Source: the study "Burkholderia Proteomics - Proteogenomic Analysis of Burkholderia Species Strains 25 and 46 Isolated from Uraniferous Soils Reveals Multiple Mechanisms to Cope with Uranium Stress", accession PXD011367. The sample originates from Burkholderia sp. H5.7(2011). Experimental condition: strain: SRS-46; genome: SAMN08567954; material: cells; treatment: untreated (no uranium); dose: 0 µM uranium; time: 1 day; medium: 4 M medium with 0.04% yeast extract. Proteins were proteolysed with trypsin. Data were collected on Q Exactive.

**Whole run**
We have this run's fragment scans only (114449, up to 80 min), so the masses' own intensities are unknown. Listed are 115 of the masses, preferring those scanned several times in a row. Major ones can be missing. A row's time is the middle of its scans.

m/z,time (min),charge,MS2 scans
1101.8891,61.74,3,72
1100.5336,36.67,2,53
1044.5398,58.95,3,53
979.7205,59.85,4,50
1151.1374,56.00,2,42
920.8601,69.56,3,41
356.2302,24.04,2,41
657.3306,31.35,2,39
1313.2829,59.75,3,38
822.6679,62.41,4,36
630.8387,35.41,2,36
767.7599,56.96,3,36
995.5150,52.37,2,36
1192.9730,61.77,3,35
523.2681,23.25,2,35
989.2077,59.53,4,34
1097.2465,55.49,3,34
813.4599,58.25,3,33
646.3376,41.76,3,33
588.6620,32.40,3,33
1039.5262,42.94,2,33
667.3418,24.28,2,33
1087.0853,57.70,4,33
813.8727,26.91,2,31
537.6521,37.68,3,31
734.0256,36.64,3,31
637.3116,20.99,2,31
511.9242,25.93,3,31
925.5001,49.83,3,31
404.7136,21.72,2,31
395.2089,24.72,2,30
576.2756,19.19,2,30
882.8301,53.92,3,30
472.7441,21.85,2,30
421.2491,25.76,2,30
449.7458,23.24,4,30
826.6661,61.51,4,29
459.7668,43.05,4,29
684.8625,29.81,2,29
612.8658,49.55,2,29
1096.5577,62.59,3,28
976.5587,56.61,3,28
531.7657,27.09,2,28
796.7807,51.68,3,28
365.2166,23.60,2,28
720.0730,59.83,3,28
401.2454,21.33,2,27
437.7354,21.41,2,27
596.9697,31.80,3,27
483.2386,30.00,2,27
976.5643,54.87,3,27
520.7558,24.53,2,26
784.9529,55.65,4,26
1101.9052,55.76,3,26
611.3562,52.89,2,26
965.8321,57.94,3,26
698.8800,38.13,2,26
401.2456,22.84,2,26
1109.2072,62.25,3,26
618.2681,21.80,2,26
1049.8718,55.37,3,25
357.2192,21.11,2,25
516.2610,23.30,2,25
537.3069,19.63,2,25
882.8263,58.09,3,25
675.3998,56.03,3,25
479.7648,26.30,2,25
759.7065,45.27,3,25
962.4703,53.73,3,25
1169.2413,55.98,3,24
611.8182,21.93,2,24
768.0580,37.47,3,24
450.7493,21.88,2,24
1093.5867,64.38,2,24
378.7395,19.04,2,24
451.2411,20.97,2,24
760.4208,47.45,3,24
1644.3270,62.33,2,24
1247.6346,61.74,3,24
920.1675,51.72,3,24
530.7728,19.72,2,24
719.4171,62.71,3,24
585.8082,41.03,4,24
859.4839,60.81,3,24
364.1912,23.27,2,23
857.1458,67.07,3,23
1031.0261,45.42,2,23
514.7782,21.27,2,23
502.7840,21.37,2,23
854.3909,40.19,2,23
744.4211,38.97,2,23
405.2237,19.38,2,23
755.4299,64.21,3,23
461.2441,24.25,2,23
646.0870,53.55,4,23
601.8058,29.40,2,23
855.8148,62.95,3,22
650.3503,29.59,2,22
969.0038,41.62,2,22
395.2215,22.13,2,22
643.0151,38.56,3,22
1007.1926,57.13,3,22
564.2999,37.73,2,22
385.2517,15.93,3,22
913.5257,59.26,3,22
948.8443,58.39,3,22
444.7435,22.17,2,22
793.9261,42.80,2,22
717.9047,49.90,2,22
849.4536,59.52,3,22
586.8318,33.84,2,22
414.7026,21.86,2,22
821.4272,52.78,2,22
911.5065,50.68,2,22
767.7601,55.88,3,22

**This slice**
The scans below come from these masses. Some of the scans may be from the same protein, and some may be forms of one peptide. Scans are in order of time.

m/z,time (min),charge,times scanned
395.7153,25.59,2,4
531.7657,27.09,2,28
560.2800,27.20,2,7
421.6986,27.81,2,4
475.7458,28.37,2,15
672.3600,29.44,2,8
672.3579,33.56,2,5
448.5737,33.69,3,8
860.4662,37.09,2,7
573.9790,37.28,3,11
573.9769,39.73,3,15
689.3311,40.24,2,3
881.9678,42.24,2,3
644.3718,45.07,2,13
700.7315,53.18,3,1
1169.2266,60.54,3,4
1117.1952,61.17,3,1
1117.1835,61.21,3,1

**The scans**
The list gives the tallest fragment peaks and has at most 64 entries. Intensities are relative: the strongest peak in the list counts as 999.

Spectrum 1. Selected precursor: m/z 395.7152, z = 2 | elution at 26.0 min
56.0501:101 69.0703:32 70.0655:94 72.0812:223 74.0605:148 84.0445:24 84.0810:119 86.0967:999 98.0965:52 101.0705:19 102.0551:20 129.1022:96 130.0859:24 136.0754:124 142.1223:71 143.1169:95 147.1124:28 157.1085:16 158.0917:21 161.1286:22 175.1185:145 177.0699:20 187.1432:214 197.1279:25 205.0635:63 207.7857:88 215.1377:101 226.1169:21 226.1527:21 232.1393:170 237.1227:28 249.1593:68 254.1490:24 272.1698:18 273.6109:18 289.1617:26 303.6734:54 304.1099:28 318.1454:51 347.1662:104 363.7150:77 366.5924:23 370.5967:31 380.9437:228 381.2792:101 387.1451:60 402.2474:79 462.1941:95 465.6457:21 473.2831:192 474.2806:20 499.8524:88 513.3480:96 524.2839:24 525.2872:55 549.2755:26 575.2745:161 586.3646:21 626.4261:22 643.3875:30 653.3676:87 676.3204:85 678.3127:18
Fragment ions: 175.1185 = y1 +R, 289.1617 = y2 +N, 402.2474 = y3 +L, 473.2831 = y4 +A, 586.3646 = y5 +L, 643.3875 = y6 +G, 205.0635 = b2 +M(+15.99)G, 318.1454 = b3 +L, 157.1085 = y1-H2O, 158.0917 = y1-NH3, 254.1490 = b3-CH4SO, 177.0699 = a2, 363.7150 = precursor-CH4SO(2+), 86.0967 = imm L/I
Candidate: M(+15.99)GLALNR
Assignment confidence: almost certain, 99%
Source protein: Elongation factor G (fusA, A0A0J5VT33, Burkholderia cepacia)
Probable co-eluting peptide: ITLDDGR [z=2] - 215.1377 = b2, 232.1393 = y2, 347.1662 = y3, 462.1941 = y4, 575.2745 = y5, 676.3204 = y6

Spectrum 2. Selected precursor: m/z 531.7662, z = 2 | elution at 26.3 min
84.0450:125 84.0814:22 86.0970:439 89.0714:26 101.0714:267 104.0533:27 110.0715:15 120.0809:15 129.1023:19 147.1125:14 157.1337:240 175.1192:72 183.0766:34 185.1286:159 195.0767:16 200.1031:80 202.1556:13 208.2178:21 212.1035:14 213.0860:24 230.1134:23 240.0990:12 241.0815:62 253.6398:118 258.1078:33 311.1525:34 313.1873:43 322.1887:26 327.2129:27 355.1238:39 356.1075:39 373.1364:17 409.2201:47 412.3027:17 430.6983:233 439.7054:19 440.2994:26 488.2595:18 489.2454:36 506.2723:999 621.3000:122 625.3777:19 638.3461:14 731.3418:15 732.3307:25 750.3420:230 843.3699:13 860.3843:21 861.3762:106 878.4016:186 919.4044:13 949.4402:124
Fragment ions: 175.1192 = y1 +R, 322.1887 = y2 +F, 409.2201 = y3 +S, 506.2723 = y4 +P, 253.6398 = y4(2+), 621.3000 = y5 +D, 311.1525 = y5(2+), 750.3420 = y6 +E, 878.4016 = y7 +Q, 439.7054 = y7(2+), 949.4402 = y8 +A, 185.1286 = b2 +LA, 313.1873 = b3 +Q, 488.2595 = y4-H2O, 489.2454 = y4-NH3, 732.3307 = y6-H2O, 860.3843 = y7-H2O, 861.3762 = y7-NH3, 430.6983 = y7-H2O(2+), 157.1337 = a2, 200.1031 = internal AQ, 213.0860 = internal DP, 230.1134 = internal QE-CO, 240.0990 = internal QE-H2O, 258.1078 = internal QE, 355.1238 = internal QED-H2O, 373.1364 = internal QED, 84.0450 = imm E-H2O, 86.0970 = imm L/I, 101.0714 = imm Q, 120.0809 = imm F
Candidate: LAQEDPSFR
Assignment confidence: almost certain, 99%
Source protein: Elongation factor G (fusA, A0A0J5VT33, Burkholderia cepacia)

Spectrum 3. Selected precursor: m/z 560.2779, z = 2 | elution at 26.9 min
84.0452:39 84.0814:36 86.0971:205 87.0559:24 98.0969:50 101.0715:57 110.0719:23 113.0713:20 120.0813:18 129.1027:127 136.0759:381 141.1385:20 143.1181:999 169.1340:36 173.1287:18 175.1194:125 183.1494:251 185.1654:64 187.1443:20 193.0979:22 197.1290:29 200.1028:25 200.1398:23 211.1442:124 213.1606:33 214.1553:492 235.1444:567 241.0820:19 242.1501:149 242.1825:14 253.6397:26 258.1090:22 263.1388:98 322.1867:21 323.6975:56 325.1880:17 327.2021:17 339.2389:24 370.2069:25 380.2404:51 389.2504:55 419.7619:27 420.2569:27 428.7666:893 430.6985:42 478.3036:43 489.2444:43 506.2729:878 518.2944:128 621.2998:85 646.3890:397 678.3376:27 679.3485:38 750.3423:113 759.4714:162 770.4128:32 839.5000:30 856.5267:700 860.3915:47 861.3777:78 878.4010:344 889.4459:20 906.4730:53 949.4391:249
Against scan 2, the neutral mass is about 57.02 Da heavier. The peaks in common include that scan's y1, y2, y4, y4(2+), y5, y6, y7 and y8. Moved by the same mass: scan 2's b2 to 242.1501, b3 to 370.2069.
Fragment ions: 175.1194 = y1 +R, 322.1867 = y2 +F, 506.2729 = y4 +PS, 253.6397 = y4(2+), 621.2998 = y5 +D, 750.3423 = y6 +E, 878.4010 = y7 +Q, 949.4391 = y8 +A, 242.1501 = b2 +(+57.02)-LA, 370.2069 = b3 +Q, 489.2444 = y4-NH3, 860.3915 = y7-H2O, 861.3777 = y7-NH3, 430.6985 = y7-H2O(2+), 143.1181 = a1, 214.1553 = a2, 200.1028 = internal AQ, 258.1090 = internal QE, 84.0452 = imm E-H2O, 86.0971 = imm L/I, 101.0715 = imm Q, 120.0813 = imm F
Candidate: (+57.02)-LAQEDPSFR
Assignment confidence: highly likely, 90%
Source protein: Elongation factor G (fusA, A0A0J5VT33, Burkholderia cepacia)

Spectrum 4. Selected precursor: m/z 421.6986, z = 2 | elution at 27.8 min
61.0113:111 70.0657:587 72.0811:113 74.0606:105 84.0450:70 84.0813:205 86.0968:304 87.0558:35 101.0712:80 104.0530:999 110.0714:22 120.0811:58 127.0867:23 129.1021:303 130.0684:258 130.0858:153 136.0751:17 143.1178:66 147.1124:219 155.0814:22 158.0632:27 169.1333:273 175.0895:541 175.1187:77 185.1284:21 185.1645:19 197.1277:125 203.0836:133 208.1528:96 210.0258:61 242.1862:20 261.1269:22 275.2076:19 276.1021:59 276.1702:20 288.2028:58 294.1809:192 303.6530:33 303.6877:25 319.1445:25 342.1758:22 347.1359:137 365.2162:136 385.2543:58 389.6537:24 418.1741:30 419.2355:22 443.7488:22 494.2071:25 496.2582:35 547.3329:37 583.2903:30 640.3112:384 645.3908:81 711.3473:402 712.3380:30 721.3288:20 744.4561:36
Fragment ions: 147.1124 = y1 +K, 294.1809 = y2 +F, 365.2162 = y3 +A, 496.2582 = y4 +M, 583.2903 = y5 +S, 640.3112 = y6 +G, 711.3473 = y7 +A, 203.0836 = b2 +MA, 347.1359 = b4 +GS, 129.1021 = y1-H2O, 130.0858 = y1-NH3, 276.1702 = y2-H2O, 175.0895 = a2, 319.1445 = a4, 276.1021 = internal GSM, 84.0813 = imm K-NH3, 104.0530 = imm M, 120.0811 = imm F
Candidate: MAGSMAFK
Assignment confidence: almost certain, 99%
Source protein: Elongation factor G (fusA, A0A0J5VT33, Burkholderia cepacia)

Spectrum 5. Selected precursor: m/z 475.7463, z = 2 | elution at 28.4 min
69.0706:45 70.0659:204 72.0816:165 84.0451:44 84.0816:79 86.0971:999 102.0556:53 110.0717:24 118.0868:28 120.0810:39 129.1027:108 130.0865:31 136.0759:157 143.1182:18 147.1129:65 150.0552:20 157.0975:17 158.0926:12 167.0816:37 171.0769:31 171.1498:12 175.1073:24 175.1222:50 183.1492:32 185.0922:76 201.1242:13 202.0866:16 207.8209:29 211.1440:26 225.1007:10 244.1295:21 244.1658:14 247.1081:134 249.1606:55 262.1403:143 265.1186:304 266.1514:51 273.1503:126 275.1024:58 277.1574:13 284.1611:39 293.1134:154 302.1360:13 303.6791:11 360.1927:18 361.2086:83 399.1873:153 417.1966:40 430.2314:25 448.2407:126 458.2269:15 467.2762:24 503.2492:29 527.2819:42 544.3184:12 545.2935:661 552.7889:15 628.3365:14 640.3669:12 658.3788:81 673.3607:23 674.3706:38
Fragment ions: 147.1129 = y1 +K, 262.1403 = y2 +D, 361.2086 = y3 +V, 448.2407 = y4 +S, 545.2935 = y5 +P, 273.1503 = y5(2+), 658.3788 = y6 +I, 293.1134 = b2 +EY, 503.2492 = b4 +IP, 129.1027 = y1-H2O, 130.0865 = y1-NH3, 244.1295 = y2-H2O, 430.2314 = y4-H2O, 527.2819 = y5-H2O, 640.3669 = y6-H2O, 275.1024 = b2-H2O, 102.0556 = a1, 265.1186 = a2, 157.0975 = internal PS-CO, 167.0816 = internal PS-H2O, 183.1492 = internal IP-CO, 185.0922 = internal PS, 211.1440 = internal IP, 249.1606 = internal YI-CO, 266.1514 = internal PSV-H2O, 277.1574 = internal YI, 284.1611 = internal PSV, 302.1360 = internal SVD, 399.1873 = internal PSVD, 70.0659 = imm P, 72.0816 = imm V, 84.0451 = imm E-H2O, 84.0816 = imm K-NH3, 86.0971 = imm L/I, 136.0759 = imm Y
Candidate: EYIPSVDK
Assignment confidence: almost certain, 99%
Source protein: Elongation factor G (fusA, A0A0J5VT33, Burkholderia cepacia)

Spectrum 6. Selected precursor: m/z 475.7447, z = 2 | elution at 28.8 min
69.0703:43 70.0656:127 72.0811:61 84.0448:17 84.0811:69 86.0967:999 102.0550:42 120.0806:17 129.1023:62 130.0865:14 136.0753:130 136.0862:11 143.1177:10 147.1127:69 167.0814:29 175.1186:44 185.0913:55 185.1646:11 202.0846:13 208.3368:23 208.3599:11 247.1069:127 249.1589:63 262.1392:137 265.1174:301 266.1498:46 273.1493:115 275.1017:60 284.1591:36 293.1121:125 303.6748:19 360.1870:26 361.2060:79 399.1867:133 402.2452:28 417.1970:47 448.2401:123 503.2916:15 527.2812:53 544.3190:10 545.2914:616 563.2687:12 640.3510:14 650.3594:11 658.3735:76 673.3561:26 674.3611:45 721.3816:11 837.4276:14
Same precursor as scan 5 and at about the same time. Shared peaks include scan 5's b2, y1, y2, y3, y4, y5, y5(2+) and y6.
Fragment ions: 147.1127 = y1 +K, 262.1392 = y2 +D, 361.2060 = y3 +V, 448.2401 = y4 +S, 545.2914 = y5 +P, 273.1493 = y5(2+), 658.3735 = y6 +I, 293.1121 = b2 +EY, 129.1023 = y1-H2O, 130.0865 = y1-NH3, 527.2812 = y5-H2O, 275.1017 = b2-H2O, 102.0550 = a1, 265.1174 = a2, 167.0814 = internal PS-H2O, 185.0913 = internal PS, 266.1498 = internal PSV-H2O, 284.1591 = internal PSV, 399.1867 = internal PSVD, 70.0656 = imm P, 72.0811 = imm V, 84.0448 = imm E-H2O, 84.0811 = imm K-NH3, 86.0967 = imm L/I, 136.0753 = imm Y
Candidate: EYIPSVDK
Assignment confidence: almost certain, 99%
Source protein: Elongation factor G (fusA, A0A0J5VT33, Burkholderia cepacia)

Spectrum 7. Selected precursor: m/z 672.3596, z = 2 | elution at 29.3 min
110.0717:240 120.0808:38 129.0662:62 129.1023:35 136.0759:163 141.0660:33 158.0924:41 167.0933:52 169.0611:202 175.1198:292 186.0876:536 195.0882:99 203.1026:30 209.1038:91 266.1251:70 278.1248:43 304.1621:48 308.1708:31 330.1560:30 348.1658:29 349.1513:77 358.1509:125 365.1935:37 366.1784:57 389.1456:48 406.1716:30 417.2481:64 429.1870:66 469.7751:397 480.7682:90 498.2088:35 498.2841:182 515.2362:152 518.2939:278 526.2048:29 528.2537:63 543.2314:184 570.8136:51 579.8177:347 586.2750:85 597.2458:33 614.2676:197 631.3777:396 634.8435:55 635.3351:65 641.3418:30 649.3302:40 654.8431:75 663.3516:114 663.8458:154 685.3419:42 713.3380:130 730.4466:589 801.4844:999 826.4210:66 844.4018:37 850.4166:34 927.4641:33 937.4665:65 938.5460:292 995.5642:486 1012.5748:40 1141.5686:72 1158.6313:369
Fragment ions: 175.1198 = y1 +R, 304.1621 = y2 +E, 417.2481 = y3 +L, 518.2939 = y4 +T, 631.3777 = y5 +I, 730.4466 = y6 +V, 801.4844 = y7 +A, 938.5460 = y8 +H, 469.7751 = y8(2+), 995.5642 = y9 +G, 498.2841 = y9(2+), 1158.6313 = y10 +Y, 579.8177 = y10(2+), 186.0876 = b2 +GQ, 349.1513 = b3 +Y, 406.1716 = b4 +G, 543.2314 = b5 +H, 614.2676 = b6 +A, 713.3380 = b7 +V, 826.4210 = b8 +I, 927.4641 = b9 +T, 570.8136 = y10-H2O(2+), 634.8435 = y11-H2O(2+), 635.3351 = y11-NH3(2+), 169.0611 = b2-NH3, 389.1456 = b4-NH3, 526.2048 = b5-NH3, 597.2458 = b6-NH3, 348.1658 = b7-H2O(2+), 158.0924 = a2, 515.2362 = a5, 586.2750 = a6, 685.3419 = a7, 663.3516 = precursor-H2O(2+), 663.8458 = precursor-NH3(2+), 167.0933 = internal GH-CO, 195.0882 = internal GH, 209.1038 = internal HA, 266.1251 = internal GHA, 308.1708 = internal HAV, 358.1509 = internal YGH, 365.1935 = internal GHAV, 429.1870 = internal YGHA, 110.0717 = imm H, 136.0759 = imm Y
Candidate: GQYGHAVITLER
Assignment confidence: almost certain, 99%
Source protein: Elongation factor G (fusA, A0A0J5VT33, Burkholderia cepacia)

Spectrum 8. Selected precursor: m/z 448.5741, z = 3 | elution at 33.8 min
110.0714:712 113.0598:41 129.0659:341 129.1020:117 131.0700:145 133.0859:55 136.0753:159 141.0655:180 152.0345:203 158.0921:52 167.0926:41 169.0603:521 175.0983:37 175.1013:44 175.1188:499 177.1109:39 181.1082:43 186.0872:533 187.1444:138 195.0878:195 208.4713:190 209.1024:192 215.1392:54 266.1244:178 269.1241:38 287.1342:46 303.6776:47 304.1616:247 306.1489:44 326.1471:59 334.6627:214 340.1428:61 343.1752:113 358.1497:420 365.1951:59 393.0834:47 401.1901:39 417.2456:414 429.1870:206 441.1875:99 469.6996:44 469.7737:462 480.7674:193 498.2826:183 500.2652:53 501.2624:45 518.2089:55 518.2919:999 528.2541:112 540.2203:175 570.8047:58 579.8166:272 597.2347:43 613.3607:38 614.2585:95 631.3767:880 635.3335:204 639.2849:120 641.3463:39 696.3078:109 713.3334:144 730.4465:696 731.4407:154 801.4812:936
The same neutral mass as scan 7, at another charge, but 4 min later. Recurring here: scan 7's y3, y4, y5, y6, y7, y8(2+), y9(2+) and y10(2+).
Fragment ions: 175.1188 = y1 +R, 304.1616 = y2 +E, 417.2456 = y3 +L, 518.2919 = y4 +T, 631.3767 = y5 +I, 730.4465 = y6 +V, 801.4812 = y7 +A, 469.7737 = y8(2+) +H, 498.2826 = y9(2+) +G, 579.8166 = y10(2+) +Y, 186.0872 = b2 +GQ, 713.3334 = b7, 287.1342 = y2-NH3, 501.2624 = y4-NH3, 613.3607 = y5-H2O, 635.3335 = y11-NH3(2+), 169.0603 = b2-NH3, 696.3078 = b7-NH3, 158.0921 = a2, 167.0926 = internal GH-CO, 181.1082 = internal HA-CO, 187.1444 = internal IT-CO, 195.0878 = internal GH, 209.1024 = internal HA, 215.1392 = internal IT, 266.1244 = internal GHA, 358.1497 = internal YGH, 365.1951 = internal GHAV, 429.1870 = internal YGHA, 110.0714 = imm H, 136.0753 = imm Y
Candidate: GQYGHAVITLER
Assignment confidence: almost certain, 99%
Source protein: Elongation factor G (fusA, A0A0J5VT33, Burkholderia cepacia)

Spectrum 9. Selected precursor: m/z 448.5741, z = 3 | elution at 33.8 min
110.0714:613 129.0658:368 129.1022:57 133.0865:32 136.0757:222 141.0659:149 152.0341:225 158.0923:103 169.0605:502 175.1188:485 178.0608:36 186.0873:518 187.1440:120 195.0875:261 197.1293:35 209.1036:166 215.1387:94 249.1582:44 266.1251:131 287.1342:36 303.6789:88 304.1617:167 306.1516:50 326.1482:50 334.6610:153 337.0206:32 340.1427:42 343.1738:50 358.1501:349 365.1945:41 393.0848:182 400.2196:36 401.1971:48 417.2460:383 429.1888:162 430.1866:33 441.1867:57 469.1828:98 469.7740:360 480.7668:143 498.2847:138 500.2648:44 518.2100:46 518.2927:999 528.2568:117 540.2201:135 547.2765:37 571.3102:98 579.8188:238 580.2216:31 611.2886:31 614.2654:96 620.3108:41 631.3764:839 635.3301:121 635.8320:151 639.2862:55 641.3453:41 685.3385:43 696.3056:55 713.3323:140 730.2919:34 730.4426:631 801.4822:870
The same precursor as scan 8 and at about the same time. The peaks in common include that scan's y3, y4, y5, y6, y7, y8(2+), y9(2+) and y10(2+).
Fragment ions: 175.1188 = y1 +R, 304.1617 = y2 +E, 417.2460 = y3 +L, 518.2927 = y4 +T, 631.3764 = y5 +I, 730.4426 = y6 +V, 801.4822 = y7 +A, 469.7740 = y8(2+) +H, 498.2847 = y9(2+) +G, 579.8188 = y10(2+) +Y, 186.0873 = b2 +GQ, 614.2654 = b6, 713.3323 = b7 +V, 287.1342 = y2-NH3, 400.2196 = y3-NH3, 635.3301 = y11-NH3(2+), 169.0605 = b2-NH3, 696.3056 = b7-NH3, 158.0923 = a2, 685.3385 = a7, 187.1440 = internal IT-CO, 195.0875 = internal GH, 197.1293 = internal IT-H2O, 209.1036 = internal HA, 215.1387 = internal IT, 266.1251 = internal GHA, 358.1501 = internal YGH, 365.1945 = internal GHAV, 429.1888 = internal YGHA, 110.0714 = imm H, 136.0757 = imm Y, 635.8320 = y11-NH3(2+) isotope
Candidate: GQYGHAVITLER
Assignment confidence: almost certain, 99%
Source protein: Elongation factor G (fusA, A0A0J5VT33, Burkholderia cepacia)

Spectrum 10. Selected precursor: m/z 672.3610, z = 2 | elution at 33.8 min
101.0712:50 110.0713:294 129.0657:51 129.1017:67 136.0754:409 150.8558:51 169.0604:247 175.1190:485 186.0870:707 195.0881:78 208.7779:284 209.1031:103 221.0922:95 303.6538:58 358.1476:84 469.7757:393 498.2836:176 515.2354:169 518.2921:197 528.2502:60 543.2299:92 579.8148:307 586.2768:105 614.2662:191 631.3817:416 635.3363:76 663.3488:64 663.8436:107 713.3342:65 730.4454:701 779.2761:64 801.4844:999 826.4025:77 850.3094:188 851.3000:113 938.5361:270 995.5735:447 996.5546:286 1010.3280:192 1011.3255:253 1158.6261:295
The same precursor as scan 7, but 5 min later. The peaks in common include scan 7's y5, y6, y7, y8, y8(2+), y9(2+), y10 and y10(2+).
Fragment ions: 175.1190 = y1 +R, 518.2921 = y4 +TLE, 631.3817 = y5 +I, 730.4454 = y6 +V, 801.4844 = y7 +A, 938.5361 = y8 +H, 469.7757 = y8(2+), 498.2836 = y9(2+) +G, 1158.6261 = y10 +Y, 579.8148 = y10(2+), 186.0870 = b2 +GQ, 543.2299 = b5 +YGH, 614.2662 = b6 +A, 713.3342 = b7 +V, 635.3363 = y11-NH3(2+), 169.0604 = b2-NH3, 515.2354 = a5, 663.3488 = precursor-H2O(2+), 663.8436 = precursor-NH3(2+), 195.0881 = internal GH, 209.1031 = internal HA, 221.0922 = internal YG, 358.1476 = internal YGH, 101.0712 = imm Q, 110.0713 = imm H, 136.0754 = imm Y
Candidate: GQYGHAVITLER
Assignment confidence: almost certain, 99%
Source protein: Elongation factor G (fusA, A0A0J5VT33, Burkholderia cepacia)

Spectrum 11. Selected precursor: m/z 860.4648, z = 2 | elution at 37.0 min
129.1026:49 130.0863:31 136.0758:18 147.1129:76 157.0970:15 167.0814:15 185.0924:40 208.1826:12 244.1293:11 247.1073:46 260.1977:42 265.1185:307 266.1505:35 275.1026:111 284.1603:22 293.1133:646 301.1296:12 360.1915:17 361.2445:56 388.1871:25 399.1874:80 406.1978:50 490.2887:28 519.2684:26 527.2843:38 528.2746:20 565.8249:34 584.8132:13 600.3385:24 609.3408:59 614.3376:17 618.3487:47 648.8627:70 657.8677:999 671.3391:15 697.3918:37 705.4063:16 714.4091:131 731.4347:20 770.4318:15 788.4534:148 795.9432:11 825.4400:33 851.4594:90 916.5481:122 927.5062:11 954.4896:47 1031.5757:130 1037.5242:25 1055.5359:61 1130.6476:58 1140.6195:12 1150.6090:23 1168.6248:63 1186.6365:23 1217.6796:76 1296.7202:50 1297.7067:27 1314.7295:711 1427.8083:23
Against scan 5, this peptide measures about 769.44 Da heavier. Recurring here: scan 5's b2 and y1. Moved by the same mass, divided by the ion's charge: that scan's y2 to 1031.5757 (y9 here), y3 to 1130.6476 (y10 here), y4 to 1217.6796 (y11 here), y5 to 1314.7295 (y12 here), y5(2+) to 657.8677 (y12(2+) here).
Fragment ions: 147.1129 = y1 +K, 260.1977 = y2 +L, 361.2445 = y3 +T, 490.2887 = y4 +E, 618.3487 = y5 +Q, 731.4347 = y6 +I, 788.4534 = y7 +G, 916.5481 = y8 +K, 1031.5757 = y9 +D, 1130.6476 = y10 +V, 565.8249 = y10(2+), 1217.6796 = y11 +S, 609.3408 = y11(2+), 1314.7295 = y12 +P, 657.8677 = y12(2+), 1427.8083 = y13 +I, 714.4091 = y13(2+), 795.9432 = y14(2+) +Y, 293.1133 = b2 +EY, 406.1978 = b3 +I, 129.1026 = y1-H2O, 130.0863 = y1-NH3, 600.3385 = y5-H2O, 1296.7202 = y12-H2O, 1297.7067 = y12-NH3, 648.8627 = y12-H2O(2+), 705.4063 = y13-H2O(2+), 275.1026 = b2-H2O, 388.1871 = b3-H2O, 671.3391 = b6-H2O, 265.1185 = a2, 851.4594 = precursor-H2O(2+), 157.0970 = internal PS-CO, 167.0814 = internal PS-H2O, 185.0924 = internal PS, 244.1293 = internal DK, 266.1505 = internal PSV-H2O, 284.1603 = internal PSV, 399.1874 = internal PSVD, 527.2843 = internal PSVDK, 136.0758 = imm Y
Candidate: EYIPSVDKGIQETLK
Assignment confidence: almost certain, 99%
Source protein: Elongation factor G (fusA, A0A0J5VT33, Burkholderia cepacia)

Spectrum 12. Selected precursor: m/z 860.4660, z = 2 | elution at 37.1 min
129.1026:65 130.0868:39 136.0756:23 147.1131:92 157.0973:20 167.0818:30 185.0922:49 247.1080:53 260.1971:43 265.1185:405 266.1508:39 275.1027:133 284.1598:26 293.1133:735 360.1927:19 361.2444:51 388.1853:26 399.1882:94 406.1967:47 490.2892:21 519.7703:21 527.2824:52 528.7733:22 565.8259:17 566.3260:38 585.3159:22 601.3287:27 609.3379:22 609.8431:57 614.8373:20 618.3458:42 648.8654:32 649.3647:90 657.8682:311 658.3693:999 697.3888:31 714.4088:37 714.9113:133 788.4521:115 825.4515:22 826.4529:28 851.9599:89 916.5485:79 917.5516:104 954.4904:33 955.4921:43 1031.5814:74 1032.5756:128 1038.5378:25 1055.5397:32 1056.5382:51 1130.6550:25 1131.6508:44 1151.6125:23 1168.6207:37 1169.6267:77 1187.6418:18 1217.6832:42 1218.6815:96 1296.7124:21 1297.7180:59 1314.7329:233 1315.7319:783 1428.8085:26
The same precursor as scan 11 and at about the same time. The peaks in common include scan 11's y9, y10, y10(2+), y11, y11(2+), y12, y12(2+) and y13(2+).
Fragment ions: 147.1131 = y1 +K, 260.1971 = y2 +L, 361.2444 = y3 +T, 490.2892 = y4 +E, 618.3458 = y5 +Q, 788.4521 = y7 +GI, 916.5485 = y8 +K, 1031.5814 = y9 +D, 1130.6550 = y10 +V, 565.8259 = y10(2+), 1217.6832 = y11 +S, 609.3379 = y11(2+), 1314.7329 = y12 +P, 657.8682 = y12(2+), 714.4088 = y13(2+) +I, 293.1133 = b2 +EY, 406.1967 = b3 +I, 129.1026 = y1-H2O, 130.0868 = y1-NH3, 601.3287 = y5-NH3, 1296.7124 = y12-H2O, 1297.7180 = y12-NH3, 648.8654 = y12-H2O(2+), 275.1027 = b2-H2O, 388.1853 = b3-H2O, 265.1185 = a2, 851.9599 = precursor-NH3(2+), 157.0973 = internal PS-CO, 167.0818 = internal PS-H2O, 185.0922 = internal PS, 266.1508 = internal PSV-H2O, 284.1598 = internal PSV, 399.1882 = internal PSVD, 527.2824 = internal PSVDK, 136.0756 = imm Y
Candidate: EYIPSVDKGIQETLK
Assignment confidence: almost certain, 99%
Source protein: Elongation factor G (fusA, A0A0J5VT33, Burkholderia cepacia)

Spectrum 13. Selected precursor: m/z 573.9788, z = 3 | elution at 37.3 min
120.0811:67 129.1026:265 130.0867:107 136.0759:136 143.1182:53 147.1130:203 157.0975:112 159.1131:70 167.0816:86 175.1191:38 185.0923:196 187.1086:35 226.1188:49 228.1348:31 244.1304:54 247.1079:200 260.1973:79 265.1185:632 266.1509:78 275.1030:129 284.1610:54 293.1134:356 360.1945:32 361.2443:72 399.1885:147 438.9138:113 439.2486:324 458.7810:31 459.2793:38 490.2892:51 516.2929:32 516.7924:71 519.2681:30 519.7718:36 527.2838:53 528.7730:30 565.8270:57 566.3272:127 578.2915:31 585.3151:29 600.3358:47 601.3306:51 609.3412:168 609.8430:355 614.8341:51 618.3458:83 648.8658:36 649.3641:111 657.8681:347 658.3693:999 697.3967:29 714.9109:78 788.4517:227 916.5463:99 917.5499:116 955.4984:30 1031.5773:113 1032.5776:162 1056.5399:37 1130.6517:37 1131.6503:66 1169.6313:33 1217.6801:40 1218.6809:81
The same neutral mass as scan 11, in a different charge state and at about the same time. Recurring here: scan 11's y7, y8, y9, y10, y10(2+), y11, y11(2+) and y12(2+).
Fragment ions: 147.1130 = y1 +K, 260.1973 = y2 +L, 361.2443 = y3 +T, 490.2892 = y4 +E, 618.3458 = y5 +Q, 788.4517 = y7 +GI, 916.5463 = y8 +K, 458.7810 = y8(2+), 1031.5773 = y9 +D, 516.2929 = y9(2+), 1130.6517 = y10 +V, 565.8270 = y10(2+), 1217.6801 = y11 +S, 609.3412 = y11(2+), 657.8681 = y12(2+) +P, 438.9138 = y12(3+), 293.1134 = b2 +EY, 129.1026 = y1-H2O, 130.0867 = y1-NH3, 600.3358 = y5-H2O, 648.8658 = y12-H2O(2+), 275.1030 = b2-H2O, 265.1185 = a2, 157.0975 = internal PS-CO, 159.1131 = internal SV-CO, 167.0816 = internal PS-H2O, 185.0923 = internal PS, 187.1086 = internal SV, 244.1304 = internal DK, 266.1509 = internal PSV-H2O, 284.1610 = internal PSV, 399.1885 = internal PSVD, 527.2838 = internal PSVDK, 136.0759 = imm Y
Candidate: EYIPSVDKGIQETLK
Assignment confidence: almost certain, 99%
Source protein: Elongation factor G (fusA, A0A0J5VT33, Burkholderia cepacia)

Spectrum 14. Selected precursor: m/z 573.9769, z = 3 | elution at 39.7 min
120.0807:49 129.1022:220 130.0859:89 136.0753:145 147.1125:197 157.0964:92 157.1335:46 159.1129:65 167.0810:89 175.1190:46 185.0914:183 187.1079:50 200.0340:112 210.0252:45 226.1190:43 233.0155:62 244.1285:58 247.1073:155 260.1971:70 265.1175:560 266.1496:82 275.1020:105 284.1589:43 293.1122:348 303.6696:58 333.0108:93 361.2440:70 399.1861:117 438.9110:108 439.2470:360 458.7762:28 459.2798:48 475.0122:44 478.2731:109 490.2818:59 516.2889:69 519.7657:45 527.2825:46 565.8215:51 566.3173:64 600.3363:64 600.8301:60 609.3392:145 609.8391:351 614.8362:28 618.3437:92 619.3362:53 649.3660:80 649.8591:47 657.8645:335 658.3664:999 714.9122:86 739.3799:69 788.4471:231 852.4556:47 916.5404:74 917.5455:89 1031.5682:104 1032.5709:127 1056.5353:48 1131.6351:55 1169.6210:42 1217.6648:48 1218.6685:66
Same precursor as scan 13, but 2 min later. Shared peaks include scan 13's y8(2+), y9, y9(2+), y10(2+), y11, y11(2+), y12(2+) and y12(3+).
Fragment ions: 147.1125 = y1 +K, 260.1971 = y2 +L, 361.2440 = y3 +T, 490.2818 = y4 +E, 618.3437 = y5 +Q, 788.4471 = y7 +GI, 916.5404 = y8 +K, 458.7762 = y8(2+), 1031.5682 = y9 +D, 516.2889 = y9(2+), 565.8215 = y10(2+) +V, 1217.6648 = y11 +S, 609.3392 = y11(2+), 657.8645 = y12(2+) +P, 438.9110 = y12(3+), 293.1122 = b2 +EY, 129.1022 = y1-H2O, 130.0859 = y1-NH3, 600.3363 = y5-H2O, 600.8301 = y11-NH3(2+), 275.1020 = b2-H2O, 265.1175 = a2, 266.1496 = internal PSV-H2O, 284.1589 = internal PSV, 399.1861 = internal PSVD, 527.2825 = internal PSVDK, 136.0753 = imm Y, 1032.5709 = y9 isotope, 1218.6685 = y11 isotope
Candidate: EYIPSVDKGIQETLK
Assignment confidence: almost certain, 99%
Source protein: Elongation factor G (fusA, A0A0J5VT33, Burkholderia cepacia)

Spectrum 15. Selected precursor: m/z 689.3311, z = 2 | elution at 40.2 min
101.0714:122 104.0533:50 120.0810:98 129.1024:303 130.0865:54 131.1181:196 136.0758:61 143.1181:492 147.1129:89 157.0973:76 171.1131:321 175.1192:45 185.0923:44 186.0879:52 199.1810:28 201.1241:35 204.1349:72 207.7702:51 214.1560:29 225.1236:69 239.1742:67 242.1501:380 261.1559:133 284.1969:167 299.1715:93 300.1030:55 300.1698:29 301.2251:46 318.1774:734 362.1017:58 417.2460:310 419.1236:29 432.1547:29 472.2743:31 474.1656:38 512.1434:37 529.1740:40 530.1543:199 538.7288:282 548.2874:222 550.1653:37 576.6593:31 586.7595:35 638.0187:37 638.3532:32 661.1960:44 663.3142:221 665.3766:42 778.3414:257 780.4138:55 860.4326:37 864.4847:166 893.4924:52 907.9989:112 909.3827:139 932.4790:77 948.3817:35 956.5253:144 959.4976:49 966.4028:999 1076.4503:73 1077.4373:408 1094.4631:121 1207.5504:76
Fragment ions: 147.1129 = y1 +K, 204.1349 = y2 +G, 261.1559 = y3 +G, 318.1774 = y4 +G, 417.2460 = y5 +V, 548.2874 = y6 +M, 663.3142 = y7 +D, 778.3414 = y8 +D, 909.3827 = y9 +M, 966.4028 = y10 +G, 1094.4631 = y11 +Q, 1207.5504 = y12 +I, 171.1131 = b2 +GI, 284.1969 = b3 +I, 129.1024 = y1-H2O, 130.0865 = y1-NH3, 300.1698 = y4-H2O, 1076.4503 = y11-H2O, 1077.4373 = y11-NH3, 538.7288 = y11-H2O(2+), 143.1181 = a2, 157.0973 = internal VG, 186.0879 = internal QG, 214.1560 = internal IQ-CO, 242.1501 = internal IQ, 299.1715 = internal IQG, 362.1017 = internal MDD, 419.1236 = internal GMDD, 432.1547 = internal QGMD, 101.0714 = imm Q, 104.0533 = imm M
Candidate: GIIQGMDDMVGGGK
Assignment confidence: almost certain, 99%
Source protein: Elongation factor G (fusA, A0A0J5VT33, Burkholderia cepacia)

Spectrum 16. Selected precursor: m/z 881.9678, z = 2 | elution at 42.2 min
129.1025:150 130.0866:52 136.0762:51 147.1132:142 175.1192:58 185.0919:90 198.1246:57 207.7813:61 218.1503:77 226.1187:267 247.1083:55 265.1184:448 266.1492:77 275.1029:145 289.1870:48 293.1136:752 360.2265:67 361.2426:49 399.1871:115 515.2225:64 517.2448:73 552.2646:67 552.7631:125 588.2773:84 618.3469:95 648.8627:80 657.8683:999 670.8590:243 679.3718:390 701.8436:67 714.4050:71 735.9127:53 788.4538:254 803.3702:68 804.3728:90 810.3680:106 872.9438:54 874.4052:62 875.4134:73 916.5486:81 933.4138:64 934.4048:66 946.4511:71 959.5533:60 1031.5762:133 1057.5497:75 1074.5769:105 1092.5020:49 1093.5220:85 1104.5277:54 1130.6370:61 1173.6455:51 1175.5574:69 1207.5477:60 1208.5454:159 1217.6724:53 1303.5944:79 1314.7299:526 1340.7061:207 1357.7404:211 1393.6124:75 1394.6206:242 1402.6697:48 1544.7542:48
Fragment ions: 147.1132 = y1 +K, 361.2426 = y3 +TL, 618.3469 = y5 +QE, 788.4538 = y7 +GI, 959.5533 = y8 +K(+43.01), 1074.5769 = y9 +D, 1173.6455 = y10 +V, 1357.7404 = y12 +PS, 679.3718 = y12(2+), 735.9127 = y13(2+) +I, 293.1136 = b2 +EY, 804.3728 = b7, 1402.6697 = b12, 701.8436 = b12(2+), 129.1025 = y1-H2O, 130.0866 = y1-NH3, 714.4050 = y6-NH3, 1057.5497 = y9-NH3, 1340.7061 = y12-NH3, 670.8590 = y12-NH3(2+), 275.1029 = b2-H2O, 265.1184 = a2, 185.0919 = internal PS, 399.1871 = internal PSVD, 136.0762 = imm Y
Candidate: EYIPSVDK(+43.01)GIQETLK
Assignment confidence: less likely, 35%
Source protein: Elongation factor G (fusA, A0A0J5VT33, Burkholderia cepacia), if the peptide is right

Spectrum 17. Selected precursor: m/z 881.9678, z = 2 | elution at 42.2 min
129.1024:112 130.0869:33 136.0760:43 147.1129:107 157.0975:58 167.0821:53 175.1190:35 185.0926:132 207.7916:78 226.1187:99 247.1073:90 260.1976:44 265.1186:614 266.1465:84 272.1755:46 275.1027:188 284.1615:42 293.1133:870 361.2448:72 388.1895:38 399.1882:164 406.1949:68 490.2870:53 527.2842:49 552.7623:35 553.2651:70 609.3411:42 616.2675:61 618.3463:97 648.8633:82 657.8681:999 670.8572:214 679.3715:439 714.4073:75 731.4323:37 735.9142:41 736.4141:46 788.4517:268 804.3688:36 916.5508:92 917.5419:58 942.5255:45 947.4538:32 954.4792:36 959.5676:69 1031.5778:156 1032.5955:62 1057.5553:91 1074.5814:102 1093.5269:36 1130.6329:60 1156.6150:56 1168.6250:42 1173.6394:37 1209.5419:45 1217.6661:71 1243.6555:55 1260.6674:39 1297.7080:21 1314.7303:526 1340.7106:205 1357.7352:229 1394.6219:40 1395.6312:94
Compared with scan 12, the neutral mass is about 43.00 Da heavier. Recurring here: scan 12's b2, b3, y1, y2, y3, y4, y5 and y7. Shifted by that mass, divided by the ion's charge: that scan's y9 to 1074.5814, y10 to 1173.6394, y11 to 1260.6674, y12 to 1357.7352, y12(2+) to 679.3715.
Fragment ions: 147.1129 = y1 +K, 260.1976 = y2 +L, 361.2448 = y3 +T, 490.2870 = y4 +E, 618.3463 = y5 +Q, 731.4323 = y6 +I, 788.4517 = y7 +G, 1074.5814 = y9 +DK(+43.01), 1173.6394 = y10 +V, 1260.6674 = y11 +S, 1357.7352 = y12 +P, 679.3715 = y12(2+), 735.9142 = y13(2+) +I, 293.1133 = b2 +EY, 406.1949 = b3 +I, 804.3688 = b7, 129.1024 = y1-H2O, 130.0869 = y1-NH3, 714.4073 = y6-NH3, 942.5255 = y8-NH3, 1057.5553 = y9-NH3, 1156.6150 = y10-NH3, 1243.6555 = y11-NH3, 1340.7106 = y12-NH3, 670.8572 = y12-NH3(2+), 275.1027 = b2-H2O, 388.1895 = b3-H2O, 265.1186 = a2, 157.0975 = internal PS-CO, 167.0821 = internal PS-H2O, 185.0926 = internal PS, 284.1615 = internal PSV, 399.1882 = internal PSVD, 136.0760 = imm Y, 736.4141 = y13(2+) isotope
Candidate: EYIPSVDK(+43.01)GIQETLK
Assignment confidence: highly likely, 85%
Source protein: Elongation factor G (fusA, A0A0J5VT33, Burkholderia cepacia)

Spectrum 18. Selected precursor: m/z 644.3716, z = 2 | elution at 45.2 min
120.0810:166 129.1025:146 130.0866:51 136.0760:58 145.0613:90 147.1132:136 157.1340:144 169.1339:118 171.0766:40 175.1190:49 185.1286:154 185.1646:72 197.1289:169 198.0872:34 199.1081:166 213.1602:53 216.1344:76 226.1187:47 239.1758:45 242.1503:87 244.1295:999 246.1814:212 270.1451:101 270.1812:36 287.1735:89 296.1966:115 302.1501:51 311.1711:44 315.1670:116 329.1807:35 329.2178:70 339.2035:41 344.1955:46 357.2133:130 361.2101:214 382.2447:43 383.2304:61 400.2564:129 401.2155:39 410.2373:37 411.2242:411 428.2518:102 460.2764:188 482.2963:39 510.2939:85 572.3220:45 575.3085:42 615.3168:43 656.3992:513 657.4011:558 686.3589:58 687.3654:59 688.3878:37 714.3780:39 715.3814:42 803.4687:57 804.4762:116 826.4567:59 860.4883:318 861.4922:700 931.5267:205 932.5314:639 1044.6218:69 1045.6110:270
Fragment ions: 147.1132 = y1 +K, 246.1814 = y2 +V, 361.2101 = y3 +D, 460.2764 = y4 +V, 656.3992 = y6 +PV, 803.4687 = y7 +F, 860.4883 = y8 +G, 931.5267 = y9 +A, 145.0613 = b2 +SG, 244.1295 = b3 +V, 357.2133 = b4 +L, 428.2518 = b5 +A, 129.1025 = y1-H2O, 130.0866 = y1-NH3, 226.1187 = b3-H2O, 339.2035 = b4-H2O, 410.2373 = b5-H2O, 216.1344 = a3, 329.2178 = a4, 400.2564 = a5, 242.1503 = internal LAG, 270.1812 = internal GVL, 296.1966 = internal PVV, 302.1501 = internal GFP, 344.1955 = internal FPV, 411.2242 = internal PVVD, 510.2939 = internal PVVDV, 120.0810 = imm F
Candidate: SGVLAGFPVVDVK
Assignment confidence: almost certain, 99%
Source protein: Elongation factor G (fusA, A0A0J5VT33, Burkholderia cepacia)

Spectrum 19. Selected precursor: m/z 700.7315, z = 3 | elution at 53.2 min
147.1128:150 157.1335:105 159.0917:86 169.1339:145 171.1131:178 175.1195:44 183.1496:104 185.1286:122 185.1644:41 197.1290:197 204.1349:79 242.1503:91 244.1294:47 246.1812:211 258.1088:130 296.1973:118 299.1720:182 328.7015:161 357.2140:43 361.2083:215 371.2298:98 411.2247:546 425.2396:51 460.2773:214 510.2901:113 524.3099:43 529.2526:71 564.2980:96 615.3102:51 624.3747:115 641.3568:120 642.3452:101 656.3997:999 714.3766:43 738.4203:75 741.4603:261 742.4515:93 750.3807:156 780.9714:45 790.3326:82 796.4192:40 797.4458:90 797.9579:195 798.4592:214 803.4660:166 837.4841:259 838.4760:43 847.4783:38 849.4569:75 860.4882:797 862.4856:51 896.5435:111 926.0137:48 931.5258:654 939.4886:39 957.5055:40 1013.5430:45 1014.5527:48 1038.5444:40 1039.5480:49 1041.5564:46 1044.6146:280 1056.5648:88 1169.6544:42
Relative to scan 18, the neutral mass is about 812.44 Da heavier. Shared peaks include scan 18's y1, y2, y3, y4, y6, y7, y8 and y9. Moved by the same mass: that scan's b2 to 957.5055 (b9 here), b3 to 1056.5648 (b10 here), b4 to 1169.6544 (b11 here).
Fragment ions: 147.1128 = y1 +K, 246.1812 = y2 +V, 361.2083 = y3 +D, 460.2773 = y4 +V, 656.3997 = y6 +PV, 328.7015 = y6(2+), 803.4660 = y7 +F, 860.4882 = y8 +G, 931.5258 = y9 +A, 1044.6146 = y10 +L, 171.1131 = b2 +GI, 299.1720 = b3 +Q, 642.3452 = b6 +ETL, 957.5055 = b9 +K(+43.01)SG, 1056.5648 = b10 +V, 1169.6544 = b11 +L, 796.4192 = b7-NH3, 939.4886 = b9-H2O, 1039.5480 = b10-NH3, 714.3766 = b14-NH3(2+), 157.1335 = internal LA-CO, 169.1339 = internal PV-CO, 185.1286 = internal LA, 197.1290 = internal PV, 242.1503 = internal IQ, 244.1294 = internal SGV, 258.1088 = internal QE, 296.1973 = internal PVV, 357.2140 = internal SGVL, 411.2247 = internal PVVD, 510.2901 = internal PVVDV
Candidate: GIQETLK(+43.01)SGVLAGFPVVDVK
Assignment confidence: highly likely, 90%
Source protein: Elongation factor G (fusA, A0A0J5VT33, Burkholderia cepacia)

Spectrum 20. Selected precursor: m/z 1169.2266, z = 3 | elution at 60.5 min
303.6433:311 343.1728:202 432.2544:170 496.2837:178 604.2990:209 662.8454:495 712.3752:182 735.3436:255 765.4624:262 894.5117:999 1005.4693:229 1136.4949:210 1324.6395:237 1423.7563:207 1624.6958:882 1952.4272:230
Fragment ions: 432.2544 = y4, 604.2990 = y6 +GD, 735.3436 = y7 +M, 1005.4693 = y10 +GNV, 1624.6958 = y15, 343.1728 = b3 +RAD, 765.4624 = b7, 894.5117 = b8 +E, 496.2837 = b9(2+) +P, 662.8454 = b12(2+) +MMA, 1423.7563 = b13 +V, 712.3752 = b13(2+)
Candidate: RADPVLLEPMMAVEVETPEDFMGNVMGDLSGR
Assignment confidence: highly likely, 90%
Source protein: Elongation factor G (fusA, A0A0J5VT33, Burkholderia cepacia)

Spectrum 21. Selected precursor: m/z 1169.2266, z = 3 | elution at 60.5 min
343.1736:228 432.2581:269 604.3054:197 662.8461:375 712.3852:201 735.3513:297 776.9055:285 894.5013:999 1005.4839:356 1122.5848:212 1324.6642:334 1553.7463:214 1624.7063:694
The same precursor as scan 20 and at about the same time. Recurring here: scan 20's b8, b12(2+), b13(2+), y4, y6, y7, y10 and y15.
Fragment ions: 432.2581 = y4, 604.3054 = y6 +GD, 735.3513 = y7 +M, 1005.4839 = y10 +GNV, 1624.7063 = y15, 343.1736 = b3 +RAD, 894.5013 = b8, 1122.5848 = b10 +PM, 1324.6642 = b12 +MA, 662.8461 = b12(2+), 712.3852 = b13(2+) +V, 776.9055 = b14(2+) +E
Candidate: RADPVLLEPMMAVEVETPEDFMGNVMGDLSGR
Assignment confidence: highly likely, 90%
Source protein: Elongation factor G (fusA, A0A0J5VT33, Burkholderia cepacia)

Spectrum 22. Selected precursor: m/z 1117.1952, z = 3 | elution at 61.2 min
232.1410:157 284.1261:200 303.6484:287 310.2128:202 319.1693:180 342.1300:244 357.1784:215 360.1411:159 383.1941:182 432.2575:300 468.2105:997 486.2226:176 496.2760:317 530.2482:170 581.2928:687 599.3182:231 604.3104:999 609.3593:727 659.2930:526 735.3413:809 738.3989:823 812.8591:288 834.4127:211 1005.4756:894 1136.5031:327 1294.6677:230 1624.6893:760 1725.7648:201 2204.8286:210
Compared with scan 20, the neutral mass is about 156.09 Da lighter. Shared peaks include that scan's y4, y6, y7, y10 and y15. Moved by the same mass: that scan's b7 to 609.3593 (b6 here).
Fragment ions: 232.1410 = y2 +GR, 319.1693 = y3 +S, 432.2575 = y4 +L, 604.3104 = y6 +GD, 735.3413 = y7 +M, 834.4127 = y8 +V, 1005.4756 = y10 +GN, 1136.5031 = y11 +M, 1624.6893 = y15, 812.8591 = y15(2+), 1725.7648 = y16 +T, 284.1261 = b3 +ADP, 383.1941 = b4 +V, 496.2760 = b5 +L, 609.3593 = b6 +L, 738.3989 = b7 +E, 530.2482 = y5-NH3, 310.2128 = internal PVL, 342.1300 = internal PED, 360.1411 = internal PMM, 659.2930 = internal PMMAVE
Candidate: ADPVLLEPMMAVEVETPEDFMGNVMGDLSGR
Assignment confidence: almost certain, 99%
Source protein: Elongation factor G (fusA, A0A0J5VT33, Burkholderia cepacia)

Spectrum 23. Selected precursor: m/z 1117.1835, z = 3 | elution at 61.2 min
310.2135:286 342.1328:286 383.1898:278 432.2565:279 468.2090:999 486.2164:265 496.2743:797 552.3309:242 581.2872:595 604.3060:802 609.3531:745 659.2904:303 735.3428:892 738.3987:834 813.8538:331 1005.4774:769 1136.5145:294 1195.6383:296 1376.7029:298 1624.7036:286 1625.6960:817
The same precursor as scan 22 and at about the same time. Shared peaks include that scan's b6, b7, y4, y6, y7, y10, y11 and y15.
Fragment ions: 432.2565 = y4, 604.3060 = y6 +GD, 735.3428 = y7 +M, 1005.4774 = y10 +GNV, 1136.5145 = y11 +M, 1624.7036 = y15, 383.1898 = b4, 496.2743 = b5 +L, 609.3531 = b6 +L, 738.3987 = b7 +E, 310.2135 = internal PVL, 659.2904 = internal PMMAVE
Candidate: ADPVLLEPMMAVEVETPEDFMGNVMGDLSGR
Assignment confidence: highly likely, 90%
Source protein: Elongation factor G (fusA, A0A0J5VT33, Burkholderia cepacia)

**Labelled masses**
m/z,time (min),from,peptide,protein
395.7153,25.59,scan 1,M(+15.99)GLALNR,fusA
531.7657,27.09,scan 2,LAQEDPSFR,fusA
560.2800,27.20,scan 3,(+57.02)-LAQEDPSFR,fusA
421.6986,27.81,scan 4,MAGSMAFK,fusA
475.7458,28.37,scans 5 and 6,EYIPSVDK,fusA
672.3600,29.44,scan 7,GQYGHAVITLER,fusA
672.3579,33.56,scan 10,GQYGHAVITLER,fusA
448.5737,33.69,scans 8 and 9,GQYGHAVITLER,fusA
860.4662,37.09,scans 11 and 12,EYIPSVDKGIQETLK,fusA
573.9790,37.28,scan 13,EYIPSVDKGIQETLK,fusA
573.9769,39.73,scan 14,EYIPSVDKGIQETLK,fusA
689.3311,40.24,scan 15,GIIQGMDDMVGGGK,fusA
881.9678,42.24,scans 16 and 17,EYIPSVDK(+43.01)GIQETLK,fusA
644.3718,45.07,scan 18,SGVLAGFPVVDVK,fusA
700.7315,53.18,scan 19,GIQETLK(+43.01)SGVLAGFPVVDVK,fusA
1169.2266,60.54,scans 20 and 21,RADPVLLEPMMAVEVETPEDFMGNVMGDLSGR,fusA
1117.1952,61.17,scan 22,ADPVLLEPMMAVEVETPEDFMGNVMGDLSGR,fusA
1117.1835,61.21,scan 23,ADPVLLEPMMAVEVETPEDFMGNVMGDLSGR,fusA

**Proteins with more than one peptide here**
- Scans 1, 2, 3, 4, 5, 6, 7, 8, 9, 10, 11, 12, 13, 14, 15, 17, 18, 19, 20, 21, 22 and 23: 11 peptides of Elongation factor G (fusA, A0A0J5VT33, Burkholderia cepacia). These scans cover residues 429-444, 511-522, 543-570, 590-597, 602-633 and 635-648 of its 700 residues. Scan 16 may belong here too.